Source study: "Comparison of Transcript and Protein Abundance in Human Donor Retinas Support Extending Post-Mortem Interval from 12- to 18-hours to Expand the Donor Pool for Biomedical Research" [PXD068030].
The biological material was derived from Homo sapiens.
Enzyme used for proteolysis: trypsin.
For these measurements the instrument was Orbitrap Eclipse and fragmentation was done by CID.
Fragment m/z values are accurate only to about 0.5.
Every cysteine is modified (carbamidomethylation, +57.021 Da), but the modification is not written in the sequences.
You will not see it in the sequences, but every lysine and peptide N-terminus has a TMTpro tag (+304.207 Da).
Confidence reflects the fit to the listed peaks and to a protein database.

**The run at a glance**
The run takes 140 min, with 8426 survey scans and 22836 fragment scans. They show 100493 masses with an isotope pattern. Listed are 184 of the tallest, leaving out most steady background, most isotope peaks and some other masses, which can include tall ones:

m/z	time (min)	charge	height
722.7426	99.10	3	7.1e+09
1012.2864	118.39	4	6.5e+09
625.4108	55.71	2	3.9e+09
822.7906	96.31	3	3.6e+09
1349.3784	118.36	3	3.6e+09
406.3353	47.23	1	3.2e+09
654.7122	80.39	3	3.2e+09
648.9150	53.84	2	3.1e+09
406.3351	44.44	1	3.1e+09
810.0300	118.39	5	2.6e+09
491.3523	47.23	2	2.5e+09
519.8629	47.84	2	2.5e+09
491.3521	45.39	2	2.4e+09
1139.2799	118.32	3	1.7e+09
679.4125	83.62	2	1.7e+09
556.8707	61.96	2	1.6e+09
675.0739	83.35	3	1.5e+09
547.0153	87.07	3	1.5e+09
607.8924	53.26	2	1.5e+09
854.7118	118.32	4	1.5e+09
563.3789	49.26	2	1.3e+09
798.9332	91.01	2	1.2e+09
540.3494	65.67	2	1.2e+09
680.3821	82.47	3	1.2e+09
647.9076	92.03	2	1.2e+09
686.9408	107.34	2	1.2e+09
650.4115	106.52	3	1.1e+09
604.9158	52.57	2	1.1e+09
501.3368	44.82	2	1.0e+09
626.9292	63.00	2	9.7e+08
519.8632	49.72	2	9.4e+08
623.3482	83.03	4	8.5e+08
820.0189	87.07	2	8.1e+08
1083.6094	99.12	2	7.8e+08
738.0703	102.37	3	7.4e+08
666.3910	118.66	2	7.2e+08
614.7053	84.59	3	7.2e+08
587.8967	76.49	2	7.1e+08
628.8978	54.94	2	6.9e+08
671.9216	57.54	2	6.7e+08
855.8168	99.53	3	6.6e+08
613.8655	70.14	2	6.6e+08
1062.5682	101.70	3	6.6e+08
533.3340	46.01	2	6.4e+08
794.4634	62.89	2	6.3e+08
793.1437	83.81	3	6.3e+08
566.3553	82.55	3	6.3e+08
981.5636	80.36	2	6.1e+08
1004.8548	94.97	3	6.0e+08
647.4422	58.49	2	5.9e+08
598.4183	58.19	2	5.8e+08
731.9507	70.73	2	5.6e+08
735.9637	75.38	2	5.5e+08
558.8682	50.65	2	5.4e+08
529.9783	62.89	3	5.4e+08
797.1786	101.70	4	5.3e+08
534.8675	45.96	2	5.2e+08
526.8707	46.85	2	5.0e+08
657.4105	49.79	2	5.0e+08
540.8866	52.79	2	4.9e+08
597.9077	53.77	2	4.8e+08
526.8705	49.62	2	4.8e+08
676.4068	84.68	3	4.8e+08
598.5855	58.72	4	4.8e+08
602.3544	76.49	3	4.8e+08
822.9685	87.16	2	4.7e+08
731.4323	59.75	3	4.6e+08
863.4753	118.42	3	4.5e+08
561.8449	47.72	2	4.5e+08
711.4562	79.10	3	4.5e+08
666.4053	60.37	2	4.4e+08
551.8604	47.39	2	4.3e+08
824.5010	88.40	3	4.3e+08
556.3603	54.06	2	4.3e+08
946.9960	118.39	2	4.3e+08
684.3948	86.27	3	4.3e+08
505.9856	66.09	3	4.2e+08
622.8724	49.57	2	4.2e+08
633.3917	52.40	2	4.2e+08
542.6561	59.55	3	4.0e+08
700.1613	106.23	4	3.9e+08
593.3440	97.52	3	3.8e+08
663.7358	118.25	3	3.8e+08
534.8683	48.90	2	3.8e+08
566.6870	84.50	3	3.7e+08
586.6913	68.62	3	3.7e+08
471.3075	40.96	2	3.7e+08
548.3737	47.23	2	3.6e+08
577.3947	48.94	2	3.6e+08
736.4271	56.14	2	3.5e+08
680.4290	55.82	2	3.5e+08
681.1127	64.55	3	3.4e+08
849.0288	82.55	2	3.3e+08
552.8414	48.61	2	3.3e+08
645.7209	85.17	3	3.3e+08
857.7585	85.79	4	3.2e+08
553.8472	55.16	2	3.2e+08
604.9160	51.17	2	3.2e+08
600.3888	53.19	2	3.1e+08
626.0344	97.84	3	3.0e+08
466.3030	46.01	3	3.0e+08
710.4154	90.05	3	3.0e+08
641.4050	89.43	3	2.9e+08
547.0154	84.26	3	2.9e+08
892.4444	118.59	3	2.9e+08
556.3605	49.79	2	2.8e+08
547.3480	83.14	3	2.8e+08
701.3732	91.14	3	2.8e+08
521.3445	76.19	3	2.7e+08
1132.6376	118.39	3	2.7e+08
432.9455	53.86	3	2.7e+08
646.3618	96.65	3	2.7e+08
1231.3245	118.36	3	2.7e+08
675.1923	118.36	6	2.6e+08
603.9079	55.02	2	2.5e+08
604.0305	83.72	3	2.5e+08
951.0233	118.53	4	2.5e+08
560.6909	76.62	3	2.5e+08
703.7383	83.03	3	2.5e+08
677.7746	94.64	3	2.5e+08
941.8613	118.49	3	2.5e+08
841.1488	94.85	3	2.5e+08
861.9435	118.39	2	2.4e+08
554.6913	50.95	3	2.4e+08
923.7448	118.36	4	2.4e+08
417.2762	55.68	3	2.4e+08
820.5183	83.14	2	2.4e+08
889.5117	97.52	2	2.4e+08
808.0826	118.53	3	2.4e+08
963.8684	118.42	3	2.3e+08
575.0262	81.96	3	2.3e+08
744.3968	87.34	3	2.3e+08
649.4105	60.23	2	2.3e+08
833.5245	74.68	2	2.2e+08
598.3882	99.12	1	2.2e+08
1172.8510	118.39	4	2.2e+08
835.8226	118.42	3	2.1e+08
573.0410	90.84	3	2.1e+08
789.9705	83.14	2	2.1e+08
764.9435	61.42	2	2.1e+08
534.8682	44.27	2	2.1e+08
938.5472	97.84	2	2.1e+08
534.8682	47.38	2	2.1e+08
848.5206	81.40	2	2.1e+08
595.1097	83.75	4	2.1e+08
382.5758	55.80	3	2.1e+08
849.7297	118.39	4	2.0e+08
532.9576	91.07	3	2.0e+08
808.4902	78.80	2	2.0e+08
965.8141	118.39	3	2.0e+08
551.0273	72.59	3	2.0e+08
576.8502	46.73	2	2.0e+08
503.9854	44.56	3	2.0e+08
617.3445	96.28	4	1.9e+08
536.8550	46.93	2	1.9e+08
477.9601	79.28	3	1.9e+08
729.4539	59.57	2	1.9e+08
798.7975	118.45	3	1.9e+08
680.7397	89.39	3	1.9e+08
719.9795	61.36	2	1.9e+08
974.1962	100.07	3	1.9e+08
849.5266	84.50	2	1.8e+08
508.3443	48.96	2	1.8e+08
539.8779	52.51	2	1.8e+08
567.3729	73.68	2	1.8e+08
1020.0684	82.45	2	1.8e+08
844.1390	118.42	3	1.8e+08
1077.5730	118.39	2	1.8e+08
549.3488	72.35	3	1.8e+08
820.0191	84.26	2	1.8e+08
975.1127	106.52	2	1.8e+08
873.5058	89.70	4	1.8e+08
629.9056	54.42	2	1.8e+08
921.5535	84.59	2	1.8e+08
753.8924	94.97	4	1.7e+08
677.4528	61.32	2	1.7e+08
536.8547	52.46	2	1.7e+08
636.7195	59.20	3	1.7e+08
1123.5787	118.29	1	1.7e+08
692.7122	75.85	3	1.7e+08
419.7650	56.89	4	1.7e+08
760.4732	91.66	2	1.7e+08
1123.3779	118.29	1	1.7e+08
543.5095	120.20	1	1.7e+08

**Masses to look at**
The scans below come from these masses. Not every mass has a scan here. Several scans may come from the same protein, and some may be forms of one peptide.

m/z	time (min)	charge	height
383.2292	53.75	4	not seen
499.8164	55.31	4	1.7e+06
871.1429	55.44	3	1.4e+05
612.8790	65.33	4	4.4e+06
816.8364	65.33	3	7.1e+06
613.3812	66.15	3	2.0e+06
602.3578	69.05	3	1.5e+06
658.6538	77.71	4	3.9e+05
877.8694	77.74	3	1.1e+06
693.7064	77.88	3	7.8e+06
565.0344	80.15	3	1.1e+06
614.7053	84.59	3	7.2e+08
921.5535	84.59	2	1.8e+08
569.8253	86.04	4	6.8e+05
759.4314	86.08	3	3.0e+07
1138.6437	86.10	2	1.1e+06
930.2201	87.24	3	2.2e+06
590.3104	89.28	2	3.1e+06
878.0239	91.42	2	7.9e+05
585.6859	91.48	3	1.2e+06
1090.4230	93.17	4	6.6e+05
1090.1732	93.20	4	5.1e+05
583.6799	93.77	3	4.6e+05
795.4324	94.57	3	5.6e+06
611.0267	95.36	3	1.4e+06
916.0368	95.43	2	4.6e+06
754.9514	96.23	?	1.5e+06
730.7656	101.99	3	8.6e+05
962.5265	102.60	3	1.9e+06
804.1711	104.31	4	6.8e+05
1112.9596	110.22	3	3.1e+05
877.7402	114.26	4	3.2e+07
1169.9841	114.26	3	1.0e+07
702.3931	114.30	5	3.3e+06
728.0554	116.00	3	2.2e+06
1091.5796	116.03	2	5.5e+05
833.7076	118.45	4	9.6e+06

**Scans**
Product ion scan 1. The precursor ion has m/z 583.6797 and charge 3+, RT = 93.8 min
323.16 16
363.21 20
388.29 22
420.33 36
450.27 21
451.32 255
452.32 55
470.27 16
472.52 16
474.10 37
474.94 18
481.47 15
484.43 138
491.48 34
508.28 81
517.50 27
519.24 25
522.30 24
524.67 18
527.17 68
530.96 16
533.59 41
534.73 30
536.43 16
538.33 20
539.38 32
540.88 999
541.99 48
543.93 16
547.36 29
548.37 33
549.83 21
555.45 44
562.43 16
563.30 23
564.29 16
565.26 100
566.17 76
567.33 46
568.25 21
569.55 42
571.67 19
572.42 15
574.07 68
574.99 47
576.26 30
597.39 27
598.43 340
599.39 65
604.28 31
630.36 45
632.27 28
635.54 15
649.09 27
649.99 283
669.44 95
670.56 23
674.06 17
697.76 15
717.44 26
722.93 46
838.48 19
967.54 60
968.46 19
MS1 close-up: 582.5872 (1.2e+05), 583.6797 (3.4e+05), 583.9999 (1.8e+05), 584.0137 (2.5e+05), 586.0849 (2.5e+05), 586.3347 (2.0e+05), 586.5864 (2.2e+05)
Fragment ions: 451.32: y1; 452.32: y1 M+1; 484.43: b5++; 540.88: b6++; 598.43: y2; 599.39: y2 M+1; 649.99: b8++; 669.44: y3; 670.56: y3 M+1; 967.54: b5; 968.46: b5 M+1
Top hit: LYAWELAFK, probability 98%
Protein: Multidrug resistance-associated protein 1 (ABCC1, P33527)

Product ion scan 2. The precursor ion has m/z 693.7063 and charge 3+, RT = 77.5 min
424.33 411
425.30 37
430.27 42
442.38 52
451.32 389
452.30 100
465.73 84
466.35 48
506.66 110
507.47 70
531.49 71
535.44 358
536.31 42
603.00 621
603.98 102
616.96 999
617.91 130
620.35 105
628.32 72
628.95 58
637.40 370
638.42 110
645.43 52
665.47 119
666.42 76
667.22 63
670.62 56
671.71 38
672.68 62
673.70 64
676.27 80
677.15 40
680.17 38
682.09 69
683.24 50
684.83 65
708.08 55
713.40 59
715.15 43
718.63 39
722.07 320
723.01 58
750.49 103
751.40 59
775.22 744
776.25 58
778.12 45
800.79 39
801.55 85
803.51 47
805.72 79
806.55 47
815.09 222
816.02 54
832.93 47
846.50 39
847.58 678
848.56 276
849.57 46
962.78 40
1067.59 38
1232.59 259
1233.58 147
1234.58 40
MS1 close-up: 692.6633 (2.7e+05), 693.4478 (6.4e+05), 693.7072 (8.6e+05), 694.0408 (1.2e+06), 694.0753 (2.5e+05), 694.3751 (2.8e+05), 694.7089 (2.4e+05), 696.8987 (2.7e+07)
Fragment ions: 424.33: a1; 451.32: y1; 506.66: b5++; 535.44: b6++; 616.96: b7++; 620.35: y2-NH3; 637.40: y2; 638.42: y2 M+1; 665.47: b8++; 722.07: b9++; 750.49: y3; 751.40: y3 M+1; 815.09: b10++; 847.58: y4; 848.56: y4 M+1; 1067.59: y6; 1232.59: b7; 1233.58: b7 M+1
Top hit: FHMYEGYPLWK, probability 99%
Protein: Purine nucleoside phosphorylase (PNP, P00491)

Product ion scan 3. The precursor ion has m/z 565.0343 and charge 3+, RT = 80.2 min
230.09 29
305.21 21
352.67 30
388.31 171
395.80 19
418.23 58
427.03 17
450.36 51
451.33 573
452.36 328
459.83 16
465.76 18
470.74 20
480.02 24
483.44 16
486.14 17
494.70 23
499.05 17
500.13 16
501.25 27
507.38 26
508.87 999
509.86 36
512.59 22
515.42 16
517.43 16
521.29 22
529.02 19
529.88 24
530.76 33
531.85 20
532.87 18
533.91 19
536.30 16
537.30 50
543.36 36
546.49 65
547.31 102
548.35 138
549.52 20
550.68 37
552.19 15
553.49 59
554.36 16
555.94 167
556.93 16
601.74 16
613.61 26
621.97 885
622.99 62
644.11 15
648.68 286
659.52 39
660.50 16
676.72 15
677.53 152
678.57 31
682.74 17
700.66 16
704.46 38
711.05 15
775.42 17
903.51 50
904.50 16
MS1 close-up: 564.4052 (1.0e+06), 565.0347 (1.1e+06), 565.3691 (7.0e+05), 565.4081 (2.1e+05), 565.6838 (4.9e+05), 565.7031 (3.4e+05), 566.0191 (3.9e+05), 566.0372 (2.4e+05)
Fragment ions: 388.31: b6++; 451.33: y1; 508.87: b8++; 546.49: y2-H2O; 547.31: y2-NH3; 548.35: a3; 621.97: b10++; 659.52: y3-H2O; 660.50: y3-H2O M+1; 677.53: y3; 678.57: y3 M+1; 704.46: b5; 903.51: b7; 904.50: b7 M+1
Top hit: SLAGAAQILLK, probability 95%
Protein: Mediator of RNA polymerase II transcription subunit 17 (MED17, Q9NVC6)

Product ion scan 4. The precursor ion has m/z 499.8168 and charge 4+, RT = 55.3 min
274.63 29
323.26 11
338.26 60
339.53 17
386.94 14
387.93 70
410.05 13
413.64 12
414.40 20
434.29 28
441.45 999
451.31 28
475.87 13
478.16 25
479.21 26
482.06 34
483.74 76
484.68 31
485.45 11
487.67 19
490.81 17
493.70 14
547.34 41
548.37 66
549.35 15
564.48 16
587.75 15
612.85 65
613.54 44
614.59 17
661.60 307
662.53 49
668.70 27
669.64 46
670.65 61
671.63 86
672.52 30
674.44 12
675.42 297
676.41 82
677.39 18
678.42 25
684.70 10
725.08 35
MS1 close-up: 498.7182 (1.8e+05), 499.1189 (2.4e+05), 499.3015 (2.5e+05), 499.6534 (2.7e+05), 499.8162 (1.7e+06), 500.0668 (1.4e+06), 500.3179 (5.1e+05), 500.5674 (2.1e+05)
Fragment ions: 441.45: y6+++; 451.31: y1; 547.34: b2; 548.37: y2; 549.35: y2 M+1; 612.85: y5++; 661.60: y6++; 675.42: b3; 676.41: b3 M+1; 725.08: b7++
Top hit: EIQPPFKPK, probability 99%
Protein: Protein kinase C alpha type (PRKCA, P17252)

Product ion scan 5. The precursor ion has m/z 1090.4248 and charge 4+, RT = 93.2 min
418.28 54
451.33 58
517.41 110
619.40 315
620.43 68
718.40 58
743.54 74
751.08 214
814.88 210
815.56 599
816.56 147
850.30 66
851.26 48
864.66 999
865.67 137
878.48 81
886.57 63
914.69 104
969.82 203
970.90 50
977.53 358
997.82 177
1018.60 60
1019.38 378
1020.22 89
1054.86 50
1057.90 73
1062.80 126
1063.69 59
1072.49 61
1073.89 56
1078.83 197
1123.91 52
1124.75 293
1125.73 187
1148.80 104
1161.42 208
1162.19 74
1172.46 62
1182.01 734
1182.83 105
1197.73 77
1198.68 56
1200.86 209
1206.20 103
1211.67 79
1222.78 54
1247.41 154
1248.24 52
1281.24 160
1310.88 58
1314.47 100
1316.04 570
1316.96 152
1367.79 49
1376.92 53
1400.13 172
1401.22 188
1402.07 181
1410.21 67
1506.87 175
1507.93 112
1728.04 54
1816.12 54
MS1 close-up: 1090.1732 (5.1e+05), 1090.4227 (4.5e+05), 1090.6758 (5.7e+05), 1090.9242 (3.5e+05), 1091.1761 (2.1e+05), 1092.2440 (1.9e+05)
Fragment ions: 418.28: b1; 451.33: y1; 517.41: b2; 619.40: y3; 718.40: y4; 743.54: b4; 751.08: b8++; 814.88: b9++; 815.56: y5; 816.56: y5 M+1; 864.66: b10++; 914.69: y6; 969.82: b12++; 997.82: b19+++; 1019.38: b13++; 1078.83: b21+++; 1124.75: y8; 1125.73: y8 M+1; 1148.80: b23+++; 1161.42: y16++; 1182.01: b24+++; 1247.41: b26+++; 1281.24: y27+++; 1314.47: y28+++; 1316.04: y19++; 1367.79: y10; 1728.04: b10
Top hit: IVPEPLKN(+0.98)QVPIVPVPLKDQDPLVPVPAK as its M+1 isotope, probability 85%; alternatively something unlisted, probability 15%
Protein: Microtubule-associated protein 6 (MAP6, Q96JE9)

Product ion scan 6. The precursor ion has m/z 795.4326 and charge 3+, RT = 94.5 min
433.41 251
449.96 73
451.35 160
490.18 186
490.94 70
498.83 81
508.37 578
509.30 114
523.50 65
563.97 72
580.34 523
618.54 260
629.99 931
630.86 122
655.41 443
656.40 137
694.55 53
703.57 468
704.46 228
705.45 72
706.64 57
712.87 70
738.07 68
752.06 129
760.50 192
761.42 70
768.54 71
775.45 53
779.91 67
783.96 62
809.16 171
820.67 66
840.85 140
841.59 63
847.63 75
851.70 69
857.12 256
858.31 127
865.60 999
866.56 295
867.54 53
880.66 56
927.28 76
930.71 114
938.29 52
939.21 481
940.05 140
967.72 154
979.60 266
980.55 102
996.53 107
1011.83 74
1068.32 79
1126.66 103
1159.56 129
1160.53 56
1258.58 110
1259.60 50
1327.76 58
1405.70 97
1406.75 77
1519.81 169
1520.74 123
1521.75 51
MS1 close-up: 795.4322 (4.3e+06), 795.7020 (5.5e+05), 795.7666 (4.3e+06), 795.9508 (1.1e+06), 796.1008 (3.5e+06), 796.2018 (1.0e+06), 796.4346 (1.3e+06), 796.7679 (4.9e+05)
Fragment ions: 433.41: y5++ or y1-H2O; 451.35: y1; 498.83: b7++; 508.37: y2; 509.30: y2 M+1; 563.97: y7++; 580.34: b8++; 629.99: b9++; 655.41: y3; 656.40: y3 M+1; 694.55: b10-H2O++; 703.57: b10++; 760.50: b11++; 768.54: y4; 809.16: b12++; 847.63: y5-H2O; 865.60: y5; 866.56: y5 M+1; 939.21: b14++; 967.72: b15++ or y15-NH3++; 979.60: y6; 980.55: y6 M+1; 996.53: b7; 1126.66: y7; 1159.56: b8; 1160.53: b8 M+1; 1258.58: b9; 1259.60: b9 M+1; 1405.70: b10; 1406.75: b10 M+1; 1519.81: b11; 1520.74: b11 M+1
Top hit: ESGMSSLYVFNPIFGK, probability 99%
Protein: ER membrane protein complex subunit 1 (EMC1, Q8N766)

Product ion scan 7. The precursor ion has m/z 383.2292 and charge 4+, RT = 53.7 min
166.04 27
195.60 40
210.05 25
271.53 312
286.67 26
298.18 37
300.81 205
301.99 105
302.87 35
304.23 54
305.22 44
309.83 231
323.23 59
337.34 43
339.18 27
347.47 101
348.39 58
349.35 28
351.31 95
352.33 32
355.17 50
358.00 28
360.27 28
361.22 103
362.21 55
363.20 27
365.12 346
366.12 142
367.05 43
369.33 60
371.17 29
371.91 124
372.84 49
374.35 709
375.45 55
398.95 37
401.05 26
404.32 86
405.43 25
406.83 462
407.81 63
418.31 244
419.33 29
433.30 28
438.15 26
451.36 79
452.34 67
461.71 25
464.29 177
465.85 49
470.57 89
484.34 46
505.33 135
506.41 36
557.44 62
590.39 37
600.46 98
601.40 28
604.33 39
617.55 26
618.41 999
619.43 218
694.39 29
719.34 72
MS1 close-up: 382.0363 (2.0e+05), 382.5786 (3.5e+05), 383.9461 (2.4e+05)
Fragment ions: 361.22: b3++; 371.91: y7+++; 418.31: b1; 419.33: b1 M+1; 451.36: y1; 694.39: y4
Top hit: IFRDEGGK, probability 90%
Protein: ADP/ATP translocase 3 (SLC25A6, P12236)

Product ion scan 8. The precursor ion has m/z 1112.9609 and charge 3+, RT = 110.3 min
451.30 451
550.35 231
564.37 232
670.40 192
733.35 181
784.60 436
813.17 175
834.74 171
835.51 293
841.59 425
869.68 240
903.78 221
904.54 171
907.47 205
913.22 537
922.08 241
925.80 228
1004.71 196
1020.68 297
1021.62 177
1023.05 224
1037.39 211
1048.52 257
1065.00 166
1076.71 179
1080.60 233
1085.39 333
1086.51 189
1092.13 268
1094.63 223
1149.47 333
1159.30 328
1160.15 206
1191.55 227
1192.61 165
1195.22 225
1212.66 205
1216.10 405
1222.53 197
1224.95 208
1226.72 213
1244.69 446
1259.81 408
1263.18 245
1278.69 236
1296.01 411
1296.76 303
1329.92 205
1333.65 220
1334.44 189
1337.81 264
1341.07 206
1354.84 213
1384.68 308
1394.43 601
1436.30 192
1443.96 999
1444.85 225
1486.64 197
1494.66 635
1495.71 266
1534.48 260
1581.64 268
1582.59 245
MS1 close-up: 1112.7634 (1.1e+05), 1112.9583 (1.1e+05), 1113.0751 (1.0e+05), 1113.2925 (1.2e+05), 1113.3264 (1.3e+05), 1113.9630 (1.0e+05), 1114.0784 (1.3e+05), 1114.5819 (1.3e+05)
Fragment ions: 451.30: y1; 550.35: y2; 670.40: b9++; 784.60: b11++; 834.74: y12++ or b12++; 907.47: y5; 913.22: b14-H2O++; 922.08: b14++; 1020.68: y6; 1021.62: y6 M+1; 1080.60: b7-H2O; 1094.63: b17++; 1149.47: y7; 1159.30: b18++; 1216.10: b19++; 1226.72: b8; 1278.69: y8-H2O; 1337.81: b21++; 1394.43: b22++; 1443.96: b23++; 1494.66: y10; 1495.71: y10 M+1; 1581.64: y11; 1582.59: y11 M+1
Top hit: IFVPHISQLLDTSSPTFELEDLVK, probability 99%
Protein: Secernin-3 (SCRN3, Q0VDG4)

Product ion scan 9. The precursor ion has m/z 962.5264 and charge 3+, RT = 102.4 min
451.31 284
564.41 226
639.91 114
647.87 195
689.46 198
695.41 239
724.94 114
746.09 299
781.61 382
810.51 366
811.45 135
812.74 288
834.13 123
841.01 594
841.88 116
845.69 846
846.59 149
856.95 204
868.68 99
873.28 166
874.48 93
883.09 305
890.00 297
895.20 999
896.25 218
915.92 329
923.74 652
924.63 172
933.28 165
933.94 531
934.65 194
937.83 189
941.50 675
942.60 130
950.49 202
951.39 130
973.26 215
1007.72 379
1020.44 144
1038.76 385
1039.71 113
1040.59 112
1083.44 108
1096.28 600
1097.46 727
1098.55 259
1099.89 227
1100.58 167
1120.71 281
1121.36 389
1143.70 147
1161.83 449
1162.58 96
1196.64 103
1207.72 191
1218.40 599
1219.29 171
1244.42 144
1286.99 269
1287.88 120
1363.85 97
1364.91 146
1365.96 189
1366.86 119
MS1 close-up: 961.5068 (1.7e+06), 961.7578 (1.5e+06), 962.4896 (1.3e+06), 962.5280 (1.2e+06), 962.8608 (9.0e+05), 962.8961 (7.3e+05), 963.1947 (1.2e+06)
Fragment ions: 451.31: y1; 564.41: y2; 639.91: b8++; 689.46: b9++ or y10-H2O++; 695.41: y3; 746.09: b10++ or y11-H2O++; 781.61: b11++; 810.51: y4; 811.45: y4 M+1; 845.69: b12++; 895.20: b13++; 923.74: b14++; 941.50: y5; 942.60: y5 M+1; 973.26: b15++; 1038.76: b16++; 1040.59: y6; 1096.28: b17++; 1097.46: y7; 1098.55: y7 M+1; 1100.58: y17++ or b7-H2O; 1161.83: b18++; 1196.64: y8; 1218.40: b19++
Top hit: QRPDLFGCVIAQVGVMDMLK, probability 99%
Protein: Prolyl endopeptidase (PREP, P48147)

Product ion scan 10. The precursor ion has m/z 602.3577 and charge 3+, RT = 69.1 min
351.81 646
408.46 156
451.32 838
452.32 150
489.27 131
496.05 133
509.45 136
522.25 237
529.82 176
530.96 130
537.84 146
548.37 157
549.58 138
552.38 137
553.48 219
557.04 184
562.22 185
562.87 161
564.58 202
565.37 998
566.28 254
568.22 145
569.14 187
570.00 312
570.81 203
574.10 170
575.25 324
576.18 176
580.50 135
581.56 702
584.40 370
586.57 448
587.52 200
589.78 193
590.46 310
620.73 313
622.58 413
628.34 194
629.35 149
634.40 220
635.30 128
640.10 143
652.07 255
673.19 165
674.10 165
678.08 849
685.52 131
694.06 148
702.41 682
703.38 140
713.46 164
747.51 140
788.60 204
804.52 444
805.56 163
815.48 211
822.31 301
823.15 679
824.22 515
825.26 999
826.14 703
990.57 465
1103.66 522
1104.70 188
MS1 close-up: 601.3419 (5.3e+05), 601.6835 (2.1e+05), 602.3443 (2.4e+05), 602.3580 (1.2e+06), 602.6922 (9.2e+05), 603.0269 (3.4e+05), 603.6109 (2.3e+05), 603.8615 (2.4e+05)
Fragment ions: 351.81: y3++; 408.46: y4++; 451.32: y1; 452.32: y1 M+1; 496.05: b6++; 529.82: y6++; 548.37: y2-NH3; 552.38: b7++; 565.37: y2; 566.28: y2 M+1; 586.57: y7++; 620.73: b8++; 634.40: b3; 678.08: b9++; 702.41: y3; 703.38: y3 M+1; 747.51: b4; 804.52: b5; 805.56: b5 M+1; 815.48: y4; 990.57: b6; 1103.66: b7; 1104.70: b7 M+1
Top hit: LSELGWLHNK, probability 99%
Protein: Gamma-tubulin complex component 3 (TUBGCP3, Q96CW5)

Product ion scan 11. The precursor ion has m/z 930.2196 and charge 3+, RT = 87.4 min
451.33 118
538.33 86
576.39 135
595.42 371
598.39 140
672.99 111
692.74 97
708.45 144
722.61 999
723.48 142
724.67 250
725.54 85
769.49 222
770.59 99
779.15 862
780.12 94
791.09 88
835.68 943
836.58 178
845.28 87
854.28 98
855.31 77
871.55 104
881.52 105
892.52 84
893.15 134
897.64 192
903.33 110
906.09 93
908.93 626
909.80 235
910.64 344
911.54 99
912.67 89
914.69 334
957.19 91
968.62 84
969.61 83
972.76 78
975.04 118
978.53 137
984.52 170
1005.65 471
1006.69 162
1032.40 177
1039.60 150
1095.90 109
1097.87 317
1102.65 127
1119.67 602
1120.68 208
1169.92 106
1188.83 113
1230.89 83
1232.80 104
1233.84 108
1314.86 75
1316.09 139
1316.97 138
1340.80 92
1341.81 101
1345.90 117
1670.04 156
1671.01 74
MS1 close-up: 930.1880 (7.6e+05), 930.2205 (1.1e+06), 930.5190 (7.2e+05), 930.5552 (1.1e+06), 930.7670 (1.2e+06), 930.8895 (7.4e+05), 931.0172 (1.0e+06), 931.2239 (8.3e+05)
Fragment ions: 451.33: y1; 538.33: y2; 576.39: b3; 595.42: y3; 672.99: b11++; 708.45: y4; 722.61: b12++; 779.15: b13++; 835.68: b14++; 892.52: b15++; 972.76: y16++; 984.52: b17++; 1005.65: y7; 1006.69: y7 M+1; 1097.87: b19++; 1102.65: b9; 1119.67: y8; 1120.68: y8 M+1; 1169.92: b21++; 1232.80: y9; 1345.90: y10; 1670.04: b14; 1671.01: b14 M+1
Top hit: ASIPATSAVQNVLINPSLIGSK, probability 99%
Protein: Transcription initiation factor TFIID subunit 9 (TAF9, Q16594)

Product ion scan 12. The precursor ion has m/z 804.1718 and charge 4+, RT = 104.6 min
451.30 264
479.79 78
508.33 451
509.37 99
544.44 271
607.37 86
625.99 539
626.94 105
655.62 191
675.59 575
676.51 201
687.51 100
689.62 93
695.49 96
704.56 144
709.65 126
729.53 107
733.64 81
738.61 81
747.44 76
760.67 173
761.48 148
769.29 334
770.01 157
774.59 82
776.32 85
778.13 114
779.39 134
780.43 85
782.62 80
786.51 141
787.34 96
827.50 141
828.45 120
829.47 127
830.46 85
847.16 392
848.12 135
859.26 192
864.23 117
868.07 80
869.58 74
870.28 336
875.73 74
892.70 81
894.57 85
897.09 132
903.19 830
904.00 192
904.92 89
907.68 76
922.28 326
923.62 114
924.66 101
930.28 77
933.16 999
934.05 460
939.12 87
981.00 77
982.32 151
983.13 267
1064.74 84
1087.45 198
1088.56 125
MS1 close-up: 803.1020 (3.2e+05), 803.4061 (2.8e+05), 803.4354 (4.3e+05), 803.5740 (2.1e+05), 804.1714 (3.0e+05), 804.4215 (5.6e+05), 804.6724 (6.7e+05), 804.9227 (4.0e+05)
Fragment ions: 451.30: y1; 508.33: y2; 509.37: y2 M+1; 607.37: y3; 625.99: b7++; 675.59: b8++; 827.50: b4; 847.16: y12++; 875.73: y13++; 933.16: y14++; 1087.45: b6; 1088.56: b6 M+1
Top hit: LYFVMEYVN(+0.98)GGDLMYHIQQVGK, probability 85%; alternatively LYFVMEYVNGGDLMYHIQ(+0.98)QVGK, probability 5%; alternatively LYFVMEYVNGGDLMYHIQQ(+0.98)VGK, probability 5%
The site of the modification is ambiguous.
Protein: Protein kinase C alpha type (PRKCA, P17252)

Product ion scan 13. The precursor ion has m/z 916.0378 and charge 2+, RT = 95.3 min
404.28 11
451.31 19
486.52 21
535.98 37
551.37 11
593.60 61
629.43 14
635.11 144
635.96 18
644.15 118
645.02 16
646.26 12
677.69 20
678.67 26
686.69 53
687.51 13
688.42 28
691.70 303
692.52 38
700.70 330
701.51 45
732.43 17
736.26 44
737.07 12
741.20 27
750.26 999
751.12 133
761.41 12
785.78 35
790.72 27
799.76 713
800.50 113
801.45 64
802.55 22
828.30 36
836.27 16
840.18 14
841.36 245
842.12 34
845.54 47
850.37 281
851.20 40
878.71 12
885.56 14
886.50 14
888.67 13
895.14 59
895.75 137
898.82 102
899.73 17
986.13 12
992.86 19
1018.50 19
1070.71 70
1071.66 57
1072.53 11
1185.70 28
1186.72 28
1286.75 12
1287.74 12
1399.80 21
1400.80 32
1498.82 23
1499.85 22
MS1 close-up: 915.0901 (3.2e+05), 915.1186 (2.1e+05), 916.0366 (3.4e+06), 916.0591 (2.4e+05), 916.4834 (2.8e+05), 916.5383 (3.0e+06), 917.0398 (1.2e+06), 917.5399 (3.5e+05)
Fragment ions: 635.11: b9-H2O++; 644.15: b9++; 688.42: b3; 691.70: b10-H2O++; 700.70: b10++; 750.26: b11++; 799.76: b12++; 850.37: b13++; 1070.71: b7; 1071.66: b7 M+1; 1185.70: b8; 1399.80: b10; 1498.82: b11; 1499.85: b11 M+1
Top hit: VFHLLGVDTLVVTN, probability 99%
Protein: Purine nucleoside phosphorylase (PNP, P00491)

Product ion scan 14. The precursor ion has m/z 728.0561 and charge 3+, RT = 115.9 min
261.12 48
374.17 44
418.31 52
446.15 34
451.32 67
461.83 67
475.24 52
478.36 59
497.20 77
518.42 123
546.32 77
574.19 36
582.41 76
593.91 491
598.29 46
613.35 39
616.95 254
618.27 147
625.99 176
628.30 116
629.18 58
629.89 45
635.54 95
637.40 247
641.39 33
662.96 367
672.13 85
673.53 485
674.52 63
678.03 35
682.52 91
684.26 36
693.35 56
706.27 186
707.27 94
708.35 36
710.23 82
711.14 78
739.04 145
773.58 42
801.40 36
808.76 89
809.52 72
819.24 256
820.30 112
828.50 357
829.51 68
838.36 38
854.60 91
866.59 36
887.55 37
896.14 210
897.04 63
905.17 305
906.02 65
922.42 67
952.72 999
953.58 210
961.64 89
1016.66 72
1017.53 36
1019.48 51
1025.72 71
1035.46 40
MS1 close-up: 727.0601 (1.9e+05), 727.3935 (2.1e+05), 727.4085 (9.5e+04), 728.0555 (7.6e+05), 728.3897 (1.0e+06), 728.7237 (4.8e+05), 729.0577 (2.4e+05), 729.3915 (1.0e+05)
Fragment ions: 261.12: y2; 374.17: y3; 418.31: b1; 475.24: y4; 518.42: a2 or b6++; 616.95: b8-H2O++; 625.99: b8++; 673.53: b9-H2O++; 682.52: b9++; 693.35: b3; 706.27: y6; 707.27: y6 M+1; 739.04: b10++; 801.40: y7-H2O; 819.24: y7 or b11++; 854.60: b12++; 896.14: b13-H2O++; 905.17: b13++; 922.42: b5; 952.72: b14-H2O++; 961.64: b14++; 1019.48: y9; 1025.72: b15++; 1035.46: b6
Top hit: IQFNDLQSLLCATLQN, probability 90%
Protein: Importin subunit beta-1 (KPNB1, Q14974)

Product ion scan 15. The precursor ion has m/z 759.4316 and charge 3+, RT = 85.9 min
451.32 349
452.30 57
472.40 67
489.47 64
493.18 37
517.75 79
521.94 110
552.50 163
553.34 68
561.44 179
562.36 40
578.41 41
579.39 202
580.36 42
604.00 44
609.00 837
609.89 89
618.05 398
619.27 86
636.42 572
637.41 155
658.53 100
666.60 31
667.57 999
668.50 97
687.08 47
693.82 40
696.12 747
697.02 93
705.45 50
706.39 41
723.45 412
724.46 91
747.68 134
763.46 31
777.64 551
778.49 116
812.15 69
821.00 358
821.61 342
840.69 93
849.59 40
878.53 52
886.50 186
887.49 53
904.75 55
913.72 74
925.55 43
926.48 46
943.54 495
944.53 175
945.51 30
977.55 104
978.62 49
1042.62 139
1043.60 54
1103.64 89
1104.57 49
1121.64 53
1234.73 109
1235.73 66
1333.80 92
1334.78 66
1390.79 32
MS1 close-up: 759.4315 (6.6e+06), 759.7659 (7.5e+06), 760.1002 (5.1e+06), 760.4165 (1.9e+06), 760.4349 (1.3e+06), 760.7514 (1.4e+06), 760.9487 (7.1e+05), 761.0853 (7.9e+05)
Fragment ions: 451.32: y1; 452.30: y1 M+1; 472.40: y6++; 521.94: y7++; 552.50: b8-H2O++; 561.44: b8++ or y2-H2O; 578.41: y8++; 579.39: y2; 580.36: y2 M+1; 609.00: b9-H2O++; 618.05: b9++; 636.42: y3; 637.41: y3 M+1; 658.53: b10-H2O++; 667.57: b10++; 687.08: b11-H2O++; 696.12: b11++; 705.45: y4-H2O; 723.45: y4; 724.46: y4 M+1; 763.46: b4; 777.64: b12++; 812.15: b13-H2O++; 821.00: b13++; 840.69: b14-H2O++; 849.59: b14++; 878.53: b5; 886.50: y5; 887.49: y5 M+1; 913.72: b15++; 925.55: y6-H2O; 926.48: y6-NH3; 943.54: y6; 944.53: y6 M+1; 977.55: b6; 978.62: b6 M+1; 1042.62: y7; 1043.60: y7 M+1; 1103.64: b8-H2O; 1104.57: b8-H2O M+1; 1121.64: b8; 1234.73: b9; 1235.73: b9 M+1; 1333.80: b10; 1334.78: b10 M+1; 1390.79: b11
Top hit: TFPLDVGSIVGYSGQK, probability 99%
Protein: Prolyl endopeptidase (PREP, P48147)

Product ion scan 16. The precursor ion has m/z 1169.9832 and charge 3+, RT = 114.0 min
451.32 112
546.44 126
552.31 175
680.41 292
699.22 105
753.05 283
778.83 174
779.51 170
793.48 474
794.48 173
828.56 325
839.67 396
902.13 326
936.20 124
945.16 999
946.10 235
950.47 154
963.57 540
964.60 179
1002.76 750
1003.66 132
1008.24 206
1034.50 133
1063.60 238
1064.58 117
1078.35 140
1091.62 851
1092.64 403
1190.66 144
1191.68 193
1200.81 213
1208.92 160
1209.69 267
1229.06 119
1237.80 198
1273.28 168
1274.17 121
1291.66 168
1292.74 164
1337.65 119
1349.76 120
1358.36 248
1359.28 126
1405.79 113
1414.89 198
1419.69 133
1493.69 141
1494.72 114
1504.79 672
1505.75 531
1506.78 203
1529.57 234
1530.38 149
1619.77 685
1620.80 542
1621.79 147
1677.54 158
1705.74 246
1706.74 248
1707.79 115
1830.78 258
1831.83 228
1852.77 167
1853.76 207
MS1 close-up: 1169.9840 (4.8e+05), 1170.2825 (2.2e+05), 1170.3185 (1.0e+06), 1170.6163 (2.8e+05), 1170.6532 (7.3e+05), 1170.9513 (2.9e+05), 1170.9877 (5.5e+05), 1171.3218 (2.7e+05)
Fragment ions: 451.32: y1; 546.44: y8++; 552.31: y2; 680.41: y3; 753.05: b12++; 793.48: y4; 794.48: y4 M+1; 839.67: y13++; 936.20: y15-H2O++; 945.16: y15++; 950.47: b7; 963.57: y6; 1002.76: y16++; 1034.50: y7; 1063.60: b8; 1064.58: b8 M+1; 1091.62: y8; 1092.64: y8 M+1; 1190.66: y9; 1237.80: b21++; 1273.28: b22++; 1291.66: b10; 1292.74: b10 M+1; 1337.65: y10; 1358.36: b24++; 1405.79: b11; 1414.89: b25++; 1504.79: b12; 1505.75: b12 M+1; 1529.57: b27++; 1619.77: b13; 1620.80: b13 M+1
Top hit: LLGFGSALLDNVDPNPENFVGAGIIQTK, probability 99%
Protein: AP-2 complex subunit alpha-1 (AP2A1, O95782)

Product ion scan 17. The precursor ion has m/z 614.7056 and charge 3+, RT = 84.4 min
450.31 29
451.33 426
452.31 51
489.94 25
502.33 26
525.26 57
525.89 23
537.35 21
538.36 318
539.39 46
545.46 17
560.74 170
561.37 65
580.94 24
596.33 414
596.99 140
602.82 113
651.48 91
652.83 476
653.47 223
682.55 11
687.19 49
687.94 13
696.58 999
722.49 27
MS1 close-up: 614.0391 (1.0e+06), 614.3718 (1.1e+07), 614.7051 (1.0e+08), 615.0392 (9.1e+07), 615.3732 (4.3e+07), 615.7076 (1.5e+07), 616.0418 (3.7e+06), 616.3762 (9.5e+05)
Fragment ions: 451.33: y1; 452.31: y1 M+1; 525.26: b8++; 538.36: y2; 560.74: b9++; 596.33: b10++; 651.48: y3; 652.83: b11++; 696.58: b12++; 722.49: y4
Top hit: DFLAGGIAAAISK, probability 90%
Protein: ADP/ATP translocase 3 (SLC25A6, P12236)

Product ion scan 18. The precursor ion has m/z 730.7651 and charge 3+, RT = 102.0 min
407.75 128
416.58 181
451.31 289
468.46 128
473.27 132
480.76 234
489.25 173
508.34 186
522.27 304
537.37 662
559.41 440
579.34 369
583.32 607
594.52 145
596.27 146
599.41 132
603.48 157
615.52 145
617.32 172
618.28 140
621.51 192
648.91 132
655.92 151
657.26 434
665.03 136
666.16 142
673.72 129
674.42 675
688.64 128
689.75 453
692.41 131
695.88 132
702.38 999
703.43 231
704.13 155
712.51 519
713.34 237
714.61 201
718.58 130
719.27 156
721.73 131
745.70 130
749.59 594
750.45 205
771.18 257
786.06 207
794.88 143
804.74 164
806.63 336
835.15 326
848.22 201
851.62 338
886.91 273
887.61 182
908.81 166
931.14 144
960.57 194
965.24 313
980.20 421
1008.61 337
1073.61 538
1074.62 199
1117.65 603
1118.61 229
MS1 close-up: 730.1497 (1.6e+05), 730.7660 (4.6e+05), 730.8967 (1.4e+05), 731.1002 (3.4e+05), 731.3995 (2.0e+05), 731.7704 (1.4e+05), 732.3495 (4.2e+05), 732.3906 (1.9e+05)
Fragment ions: 522.27: y4; 559.41: y11++; 579.34: y5; 621.51: b9++; 655.92: b10-H2O++; 665.03: b10++; 692.41: y6; 712.51: b11-H2O++; 721.73: b11++; 749.59: y7; 750.45: y7 M+1; 806.63: b13++; 835.15: b14++; 851.62: y16++; 908.81: b15++; 960.57: b6; 965.24: b16++; 1008.61: b17++; 1073.61: b7; 1074.62: b7 M+1; 1117.65: y11; 1118.61: y11 M+1
Top hit: ALETIQIPASLGLGFISR, probability 99%
Protein: Unconventional myosin-Va (MYO5A, Q9Y4I1)

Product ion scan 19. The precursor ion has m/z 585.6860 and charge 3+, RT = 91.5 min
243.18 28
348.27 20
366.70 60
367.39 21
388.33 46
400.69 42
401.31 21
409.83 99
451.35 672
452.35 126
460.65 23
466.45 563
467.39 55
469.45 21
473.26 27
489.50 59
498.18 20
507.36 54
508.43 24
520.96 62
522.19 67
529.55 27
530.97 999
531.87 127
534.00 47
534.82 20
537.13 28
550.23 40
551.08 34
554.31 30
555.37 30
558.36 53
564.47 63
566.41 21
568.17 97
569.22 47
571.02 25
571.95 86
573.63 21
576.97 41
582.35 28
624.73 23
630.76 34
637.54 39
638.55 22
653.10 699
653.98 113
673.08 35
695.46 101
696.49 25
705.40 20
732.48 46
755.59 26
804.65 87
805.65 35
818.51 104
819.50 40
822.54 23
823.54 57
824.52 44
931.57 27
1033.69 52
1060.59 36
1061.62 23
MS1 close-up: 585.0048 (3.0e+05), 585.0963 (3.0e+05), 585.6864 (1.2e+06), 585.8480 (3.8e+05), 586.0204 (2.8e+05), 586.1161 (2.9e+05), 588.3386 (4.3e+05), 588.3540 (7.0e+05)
Fragment ions: 409.83: b5++; 451.35: y1; 452.35: y1 M+1; 466.45: b6++; 469.45: y5++; 507.36: b2; 508.43: b2 M+1; 530.97: b7++; 582.35: y2; 653.10: b9++; 695.46: y3; 696.49: y3 M+1; 705.40: b4; 818.51: b5; 819.50: b5 M+1; 931.57: b6; 1060.59: b7; 1061.62: b7 M+1
Top hit: AMPTLIELMK, probability 99%
Protein: Importin subunit beta-1 (KPNB1, Q14974)

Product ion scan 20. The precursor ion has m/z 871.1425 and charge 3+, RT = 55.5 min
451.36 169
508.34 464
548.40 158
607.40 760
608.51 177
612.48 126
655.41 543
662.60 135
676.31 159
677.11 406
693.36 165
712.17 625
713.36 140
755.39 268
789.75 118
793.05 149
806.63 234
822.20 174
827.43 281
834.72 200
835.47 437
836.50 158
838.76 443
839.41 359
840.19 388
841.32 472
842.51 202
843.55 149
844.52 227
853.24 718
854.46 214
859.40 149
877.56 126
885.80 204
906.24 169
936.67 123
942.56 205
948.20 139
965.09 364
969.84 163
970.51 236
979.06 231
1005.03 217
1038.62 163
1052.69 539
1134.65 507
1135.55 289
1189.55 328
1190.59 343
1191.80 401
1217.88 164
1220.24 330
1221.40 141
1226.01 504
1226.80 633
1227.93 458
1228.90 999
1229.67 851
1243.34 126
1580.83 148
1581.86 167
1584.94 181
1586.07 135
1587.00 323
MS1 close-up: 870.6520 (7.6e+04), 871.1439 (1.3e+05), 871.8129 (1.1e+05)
Fragment ions: 451.36: y1; 508.34: y2; 548.40: b4++; 612.48: b5++; 655.41: y3; 676.31: b6++; 712.17: b7++; 755.39: b8++; 835.47: b9++; 841.32: y4; 842.51: y4 M+1; 942.56: y5; 979.06: b11++; 1052.69: b12++; 1189.55: y7
Top hit: TKQEQQASCTWFGK, probability 99%
Protein: Peripheral plasma membrane protein CASK (CASK, O14936)

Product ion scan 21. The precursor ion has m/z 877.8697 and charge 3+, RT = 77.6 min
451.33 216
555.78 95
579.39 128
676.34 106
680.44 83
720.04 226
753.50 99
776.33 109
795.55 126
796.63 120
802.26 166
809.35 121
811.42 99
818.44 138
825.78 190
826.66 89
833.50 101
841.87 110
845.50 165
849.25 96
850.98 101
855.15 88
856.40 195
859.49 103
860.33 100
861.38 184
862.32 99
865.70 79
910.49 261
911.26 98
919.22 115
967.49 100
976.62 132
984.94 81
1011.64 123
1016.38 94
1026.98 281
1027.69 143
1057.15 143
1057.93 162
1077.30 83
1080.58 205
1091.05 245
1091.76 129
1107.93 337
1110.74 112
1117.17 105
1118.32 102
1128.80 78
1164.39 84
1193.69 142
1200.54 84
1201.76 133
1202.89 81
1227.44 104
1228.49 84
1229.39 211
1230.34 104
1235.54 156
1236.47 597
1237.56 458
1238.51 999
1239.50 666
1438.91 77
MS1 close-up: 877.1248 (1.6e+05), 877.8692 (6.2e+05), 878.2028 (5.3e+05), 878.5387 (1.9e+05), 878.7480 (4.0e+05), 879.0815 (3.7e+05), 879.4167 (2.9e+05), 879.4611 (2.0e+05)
Fragment ions: 451.33: y1; 579.39: y2; 680.44: b3; 720.04: y7++; 795.55: b4; 811.42: b12++; 910.49: b5; 919.22: y11++; 967.49: b6; 976.62: y12++; 1011.64: y3; 1080.58: b7; 1091.05: b14++; 1107.93: y14++; 1110.74: y4; 1193.69: b8; 1438.91: y7
Top hit: IYVDDGLISLQVKQK, probability 99%
Protein: Pyruvate kinase PKM (PKM, P14618)

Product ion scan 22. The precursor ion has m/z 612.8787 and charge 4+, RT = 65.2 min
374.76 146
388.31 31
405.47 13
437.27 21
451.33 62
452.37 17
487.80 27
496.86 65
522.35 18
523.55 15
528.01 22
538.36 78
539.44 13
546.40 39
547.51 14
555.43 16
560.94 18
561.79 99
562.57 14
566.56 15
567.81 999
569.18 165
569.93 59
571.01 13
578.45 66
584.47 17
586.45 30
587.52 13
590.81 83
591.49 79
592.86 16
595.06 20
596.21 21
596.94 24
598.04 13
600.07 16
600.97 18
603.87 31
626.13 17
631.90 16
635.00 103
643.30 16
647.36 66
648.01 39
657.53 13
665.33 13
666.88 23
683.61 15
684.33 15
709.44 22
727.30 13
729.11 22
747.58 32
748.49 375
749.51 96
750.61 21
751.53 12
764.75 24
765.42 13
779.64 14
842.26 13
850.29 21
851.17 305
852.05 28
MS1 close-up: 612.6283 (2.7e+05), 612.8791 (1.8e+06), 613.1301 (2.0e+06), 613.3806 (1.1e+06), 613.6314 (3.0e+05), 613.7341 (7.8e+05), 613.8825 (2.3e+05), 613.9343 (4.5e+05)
Fragment ions: 374.76: y4++; 451.33: y1; 452.37: y1 M+1; 496.86: b7++; 538.36: y2; 539.44: y2 M+1; 569.18: b8-H2O++; 578.45: b8++; 590.81: y5++ or y10-H2O+++; 635.00: b9++; 729.11: y7++; 748.49: y4; 749.51: y4 M+1; 851.17: b10++
Top hit: LATATETYIKPISK, probability 99%
Protein: Unconventional myosin-Va (MYO5A, Q9Y4I1)

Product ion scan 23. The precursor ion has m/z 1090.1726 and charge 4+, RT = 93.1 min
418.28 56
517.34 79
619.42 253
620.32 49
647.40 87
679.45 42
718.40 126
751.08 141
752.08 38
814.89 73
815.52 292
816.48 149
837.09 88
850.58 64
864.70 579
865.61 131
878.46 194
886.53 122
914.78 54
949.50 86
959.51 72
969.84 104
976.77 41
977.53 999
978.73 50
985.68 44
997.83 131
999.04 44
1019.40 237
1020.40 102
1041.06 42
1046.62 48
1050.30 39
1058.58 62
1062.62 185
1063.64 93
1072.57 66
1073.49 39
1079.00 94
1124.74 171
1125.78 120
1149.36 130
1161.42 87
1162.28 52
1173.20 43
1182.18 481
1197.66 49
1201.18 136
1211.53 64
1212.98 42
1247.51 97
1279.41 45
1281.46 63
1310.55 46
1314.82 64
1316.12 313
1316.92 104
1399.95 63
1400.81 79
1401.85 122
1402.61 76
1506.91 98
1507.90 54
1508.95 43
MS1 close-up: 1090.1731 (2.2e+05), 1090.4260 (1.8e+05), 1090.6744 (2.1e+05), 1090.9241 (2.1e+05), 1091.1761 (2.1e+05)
Fragment ions: 418.28: b1; 517.34: b2; 619.42: y3; 620.32: y3 M+1; 718.40: y4; 751.08: b8++; 815.52: y5; 816.48: y5 M+1; 864.70: b10++; 914.78: y6; 969.84: b12++; 997.83: b19+++; 1019.40: b13++; 1079.00: b21+++; 1124.74: y8; 1125.78: y8 M+1; 1161.42: y16++; 1182.18: b24+++; 1316.12: y19++
Top hit: IVPEPLKN(+0.98)QVPIVPVPLKDQDPLVPVPAK, probability 90%
Protein: Microtubule-associated protein 6 (MAP6, Q96JE9)

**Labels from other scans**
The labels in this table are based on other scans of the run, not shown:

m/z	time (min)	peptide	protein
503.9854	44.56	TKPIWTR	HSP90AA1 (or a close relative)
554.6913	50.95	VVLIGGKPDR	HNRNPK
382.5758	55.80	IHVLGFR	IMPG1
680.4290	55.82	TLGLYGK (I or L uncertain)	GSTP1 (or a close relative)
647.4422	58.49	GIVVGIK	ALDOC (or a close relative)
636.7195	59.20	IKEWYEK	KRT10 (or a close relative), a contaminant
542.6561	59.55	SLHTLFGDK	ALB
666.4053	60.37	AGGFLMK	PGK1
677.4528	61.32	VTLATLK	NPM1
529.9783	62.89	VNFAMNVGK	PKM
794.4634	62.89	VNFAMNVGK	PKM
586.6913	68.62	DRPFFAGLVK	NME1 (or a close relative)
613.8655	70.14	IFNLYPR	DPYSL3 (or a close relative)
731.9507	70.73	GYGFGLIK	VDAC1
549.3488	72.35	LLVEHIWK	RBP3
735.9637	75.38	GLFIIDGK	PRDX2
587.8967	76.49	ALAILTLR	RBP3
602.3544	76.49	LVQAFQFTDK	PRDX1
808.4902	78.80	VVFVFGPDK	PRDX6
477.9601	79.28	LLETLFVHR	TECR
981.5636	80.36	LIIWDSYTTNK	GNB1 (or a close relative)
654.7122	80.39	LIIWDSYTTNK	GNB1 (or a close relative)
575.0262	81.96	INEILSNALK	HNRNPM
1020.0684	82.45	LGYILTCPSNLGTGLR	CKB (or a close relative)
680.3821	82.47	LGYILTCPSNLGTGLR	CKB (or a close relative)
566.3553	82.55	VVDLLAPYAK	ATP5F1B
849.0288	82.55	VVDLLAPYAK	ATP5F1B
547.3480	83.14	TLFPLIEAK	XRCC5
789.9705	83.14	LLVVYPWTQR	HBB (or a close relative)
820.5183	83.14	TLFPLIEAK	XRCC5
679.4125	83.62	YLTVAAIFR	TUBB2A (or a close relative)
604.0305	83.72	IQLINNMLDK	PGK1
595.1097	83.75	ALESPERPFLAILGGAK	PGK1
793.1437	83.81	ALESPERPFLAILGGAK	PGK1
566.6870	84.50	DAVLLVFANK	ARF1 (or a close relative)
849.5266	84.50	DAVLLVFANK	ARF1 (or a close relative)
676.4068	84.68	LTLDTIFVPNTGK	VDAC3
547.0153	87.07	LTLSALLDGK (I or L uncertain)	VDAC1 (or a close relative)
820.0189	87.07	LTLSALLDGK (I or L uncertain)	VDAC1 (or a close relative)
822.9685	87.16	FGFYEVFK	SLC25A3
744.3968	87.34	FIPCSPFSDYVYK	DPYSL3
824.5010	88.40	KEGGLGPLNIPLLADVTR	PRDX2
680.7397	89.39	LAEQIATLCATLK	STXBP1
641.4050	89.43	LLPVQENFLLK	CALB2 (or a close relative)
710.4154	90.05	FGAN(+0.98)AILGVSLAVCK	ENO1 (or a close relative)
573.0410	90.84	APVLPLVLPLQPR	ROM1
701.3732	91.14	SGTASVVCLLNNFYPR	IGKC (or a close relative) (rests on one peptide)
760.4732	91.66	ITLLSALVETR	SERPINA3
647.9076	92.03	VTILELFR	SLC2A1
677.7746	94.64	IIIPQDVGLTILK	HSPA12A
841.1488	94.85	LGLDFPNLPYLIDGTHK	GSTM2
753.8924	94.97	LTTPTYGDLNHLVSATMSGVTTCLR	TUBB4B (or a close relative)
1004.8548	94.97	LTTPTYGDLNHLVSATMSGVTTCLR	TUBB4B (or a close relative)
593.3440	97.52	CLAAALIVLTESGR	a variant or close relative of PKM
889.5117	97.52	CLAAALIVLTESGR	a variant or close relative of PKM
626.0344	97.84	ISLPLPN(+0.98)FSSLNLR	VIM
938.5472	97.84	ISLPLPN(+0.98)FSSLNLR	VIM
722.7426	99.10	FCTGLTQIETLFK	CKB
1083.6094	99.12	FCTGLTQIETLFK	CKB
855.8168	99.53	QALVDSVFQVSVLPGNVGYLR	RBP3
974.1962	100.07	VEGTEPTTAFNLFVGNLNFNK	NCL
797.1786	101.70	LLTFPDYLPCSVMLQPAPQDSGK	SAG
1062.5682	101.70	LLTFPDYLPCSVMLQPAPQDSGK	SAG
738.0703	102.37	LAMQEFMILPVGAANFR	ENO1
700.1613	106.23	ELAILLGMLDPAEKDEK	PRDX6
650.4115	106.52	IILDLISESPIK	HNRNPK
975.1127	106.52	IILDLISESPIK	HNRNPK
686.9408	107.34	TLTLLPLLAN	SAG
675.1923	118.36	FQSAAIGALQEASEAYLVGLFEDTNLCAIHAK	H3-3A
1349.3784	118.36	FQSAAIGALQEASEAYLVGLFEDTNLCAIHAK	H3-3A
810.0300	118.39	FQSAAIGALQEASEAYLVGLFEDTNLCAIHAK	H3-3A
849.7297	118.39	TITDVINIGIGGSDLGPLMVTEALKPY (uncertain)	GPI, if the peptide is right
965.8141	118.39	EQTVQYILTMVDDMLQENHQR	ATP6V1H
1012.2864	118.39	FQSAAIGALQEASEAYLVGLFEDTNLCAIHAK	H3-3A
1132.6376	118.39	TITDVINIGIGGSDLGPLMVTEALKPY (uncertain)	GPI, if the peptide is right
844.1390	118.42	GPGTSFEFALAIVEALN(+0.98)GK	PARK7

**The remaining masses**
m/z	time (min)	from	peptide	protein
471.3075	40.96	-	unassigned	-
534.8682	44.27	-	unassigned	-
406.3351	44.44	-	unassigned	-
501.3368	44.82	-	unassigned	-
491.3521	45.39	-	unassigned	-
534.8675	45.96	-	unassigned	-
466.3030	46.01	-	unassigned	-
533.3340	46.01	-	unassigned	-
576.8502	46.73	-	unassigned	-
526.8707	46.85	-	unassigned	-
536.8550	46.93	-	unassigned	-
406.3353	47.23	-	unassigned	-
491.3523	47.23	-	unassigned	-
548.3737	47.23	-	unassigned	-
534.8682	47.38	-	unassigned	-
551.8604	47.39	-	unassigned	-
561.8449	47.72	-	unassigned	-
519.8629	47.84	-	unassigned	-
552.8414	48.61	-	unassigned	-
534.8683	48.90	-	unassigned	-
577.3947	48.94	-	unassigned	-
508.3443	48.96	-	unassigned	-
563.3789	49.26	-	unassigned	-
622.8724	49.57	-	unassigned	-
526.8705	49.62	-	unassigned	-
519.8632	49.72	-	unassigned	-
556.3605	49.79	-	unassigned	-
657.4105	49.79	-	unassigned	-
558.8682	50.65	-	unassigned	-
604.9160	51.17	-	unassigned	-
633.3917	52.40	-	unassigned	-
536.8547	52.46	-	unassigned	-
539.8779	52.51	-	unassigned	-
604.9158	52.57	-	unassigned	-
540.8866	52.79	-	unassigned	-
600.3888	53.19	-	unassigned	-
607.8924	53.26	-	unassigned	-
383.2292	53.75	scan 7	IFRDEGGK	SLC25A6
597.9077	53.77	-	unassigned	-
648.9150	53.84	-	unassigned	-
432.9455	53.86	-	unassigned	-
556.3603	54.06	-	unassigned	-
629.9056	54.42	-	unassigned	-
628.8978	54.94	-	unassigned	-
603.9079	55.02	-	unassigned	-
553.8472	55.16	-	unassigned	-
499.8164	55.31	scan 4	EIQPPFKPK	PRKCA
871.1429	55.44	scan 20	TKQEQQASCTWFGK	CASK
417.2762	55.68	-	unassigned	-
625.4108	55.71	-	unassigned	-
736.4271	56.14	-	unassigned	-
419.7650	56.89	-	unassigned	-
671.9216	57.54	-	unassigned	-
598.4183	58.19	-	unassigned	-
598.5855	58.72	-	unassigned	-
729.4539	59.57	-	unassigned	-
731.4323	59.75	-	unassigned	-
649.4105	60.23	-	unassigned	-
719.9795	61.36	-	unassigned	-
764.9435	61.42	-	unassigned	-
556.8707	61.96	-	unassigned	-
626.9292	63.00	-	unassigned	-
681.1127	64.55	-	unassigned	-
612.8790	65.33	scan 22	LATATETYIKPISK	MYO5A
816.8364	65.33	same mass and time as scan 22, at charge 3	LATATETYIKPISK	MYO5A
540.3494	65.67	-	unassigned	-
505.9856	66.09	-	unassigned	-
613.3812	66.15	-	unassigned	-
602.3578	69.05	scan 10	LSELGWLHNK	TUBGCP3
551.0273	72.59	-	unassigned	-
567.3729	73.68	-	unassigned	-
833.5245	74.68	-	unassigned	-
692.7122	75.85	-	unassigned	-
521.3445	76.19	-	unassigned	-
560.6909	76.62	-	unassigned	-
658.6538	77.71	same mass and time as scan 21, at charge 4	IYVDDGLISLQVKQK	PKM
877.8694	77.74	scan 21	IYVDDGLISLQVKQK	PKM
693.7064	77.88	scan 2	FHMYEGYPLWK	PNP
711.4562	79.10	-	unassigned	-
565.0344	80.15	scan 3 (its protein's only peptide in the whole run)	SLAGAAQILLK	MED17 (rests on one peptide)
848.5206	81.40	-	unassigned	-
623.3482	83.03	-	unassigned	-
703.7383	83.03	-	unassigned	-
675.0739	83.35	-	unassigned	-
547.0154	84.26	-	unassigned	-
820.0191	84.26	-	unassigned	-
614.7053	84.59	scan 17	DFLAGGIAAAISK	SLC25A6
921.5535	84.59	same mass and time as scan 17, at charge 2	DFLAGGIAAAISK	SLC25A6
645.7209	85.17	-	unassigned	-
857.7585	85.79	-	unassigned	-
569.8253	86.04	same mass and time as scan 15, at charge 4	TFPLDVGSIVGYSGQK	PREP
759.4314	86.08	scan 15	TFPLDVGSIVGYSGQK	PREP
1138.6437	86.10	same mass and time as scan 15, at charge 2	TFPLDVGSIVGYSGQK	PREP
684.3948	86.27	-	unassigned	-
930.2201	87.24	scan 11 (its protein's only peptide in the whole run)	ASIPATSAVQNVLINPSLIGSK	TAF9 (rests on one peptide)
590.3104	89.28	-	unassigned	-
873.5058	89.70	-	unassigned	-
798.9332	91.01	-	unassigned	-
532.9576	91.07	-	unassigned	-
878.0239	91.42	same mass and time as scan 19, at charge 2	AMPTLIELMK	KPNB1
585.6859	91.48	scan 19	AMPTLIELMK	KPNB1
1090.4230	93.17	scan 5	IVPEPLKN(+0.98)QVPIVPVPLKDQDPLVPVPAK as its M+1 isotope	MAP6
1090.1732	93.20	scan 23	IVPEPLKN(+0.98)QVPIVPVPLKDQDPLVPVPAK	MAP6
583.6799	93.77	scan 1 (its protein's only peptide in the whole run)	LYAWELAFK	ABCC1 (rests on one peptide)
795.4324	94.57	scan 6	ESGMSSLYVFNPIFGK	EMC1
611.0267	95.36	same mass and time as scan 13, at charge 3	VFHLLGVDTLVVTN	PNP
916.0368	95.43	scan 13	VFHLLGVDTLVVTN	PNP
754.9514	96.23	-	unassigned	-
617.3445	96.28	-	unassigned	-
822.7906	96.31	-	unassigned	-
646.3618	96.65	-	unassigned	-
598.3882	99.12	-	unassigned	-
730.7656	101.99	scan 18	ALETIQIPASLGLGFISR	MYO5A
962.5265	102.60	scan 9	QRPDLFGCVIAQVGVMDMLK	PREP
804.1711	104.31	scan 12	LYFVMEYVN(+0.98)GGDLMYHIQQVGK (site uncertain)	PRKCA
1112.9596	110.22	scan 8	IFVPHISQLLDTSSPTFELEDLVK	SCRN3
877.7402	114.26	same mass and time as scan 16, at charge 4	LLGFGSALLDNVDPNPENFVGAGIIQTK	AP2A1
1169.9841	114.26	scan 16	LLGFGSALLDNVDPNPENFVGAGIIQTK	AP2A1
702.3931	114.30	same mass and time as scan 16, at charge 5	LLGFGSALLDNVDPNPENFVGAGIIQTK	AP2A1
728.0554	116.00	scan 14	IQFNDLQSLLCATLQN	KPNB1
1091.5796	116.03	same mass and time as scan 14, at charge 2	IQFNDLQSLLCATLQN	KPNB1
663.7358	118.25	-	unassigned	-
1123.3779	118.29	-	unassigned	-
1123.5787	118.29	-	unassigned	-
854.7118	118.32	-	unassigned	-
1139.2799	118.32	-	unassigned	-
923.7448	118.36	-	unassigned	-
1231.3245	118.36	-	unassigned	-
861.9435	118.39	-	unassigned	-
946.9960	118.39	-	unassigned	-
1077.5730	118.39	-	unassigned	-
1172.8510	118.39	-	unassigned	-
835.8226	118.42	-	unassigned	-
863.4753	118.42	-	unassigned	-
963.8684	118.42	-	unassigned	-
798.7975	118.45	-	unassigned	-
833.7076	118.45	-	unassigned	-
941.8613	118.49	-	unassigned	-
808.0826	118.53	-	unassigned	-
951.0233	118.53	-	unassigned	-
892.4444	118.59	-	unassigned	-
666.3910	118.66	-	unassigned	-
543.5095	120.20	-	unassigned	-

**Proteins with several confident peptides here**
- Scans 2 and 13: 2 peptides of Purine nucleoside phosphorylase (PNP, P00491). These scans cover residues 85-95 and 102-115 of its 289 residues.
- Scans 4 and 12: 2 peptides of Protein kinase C alpha type (PRKCA, P17252). These scans cover residues 413-434 and 609-617 of its 672 residues.
- Scans 7 and 17: 2 peptides of ADP/ATP translocase 3 (SLC25A6, P12236). These scans cover residues 11-23 and 261-268 of its 298 residues.
- Scans 9 and 15: 2 peptides of Prolyl endopeptidase (PREP, P48147). These scans cover residues 374-389 and 566-585 of its 710 residues.
- Scans 14 and 19: 2 peptides of Importin subunit beta-1 (KPNB1, Q14974). These scans cover residues 409-418 and 575-590 of its 876 residues.
- Scans 18 and 22: 2 peptides of Unconventional myosin-Va (MYO5A, Q9Y4I1). These scans cover residues 380-393 and 1837-1854 of its 1855 residues.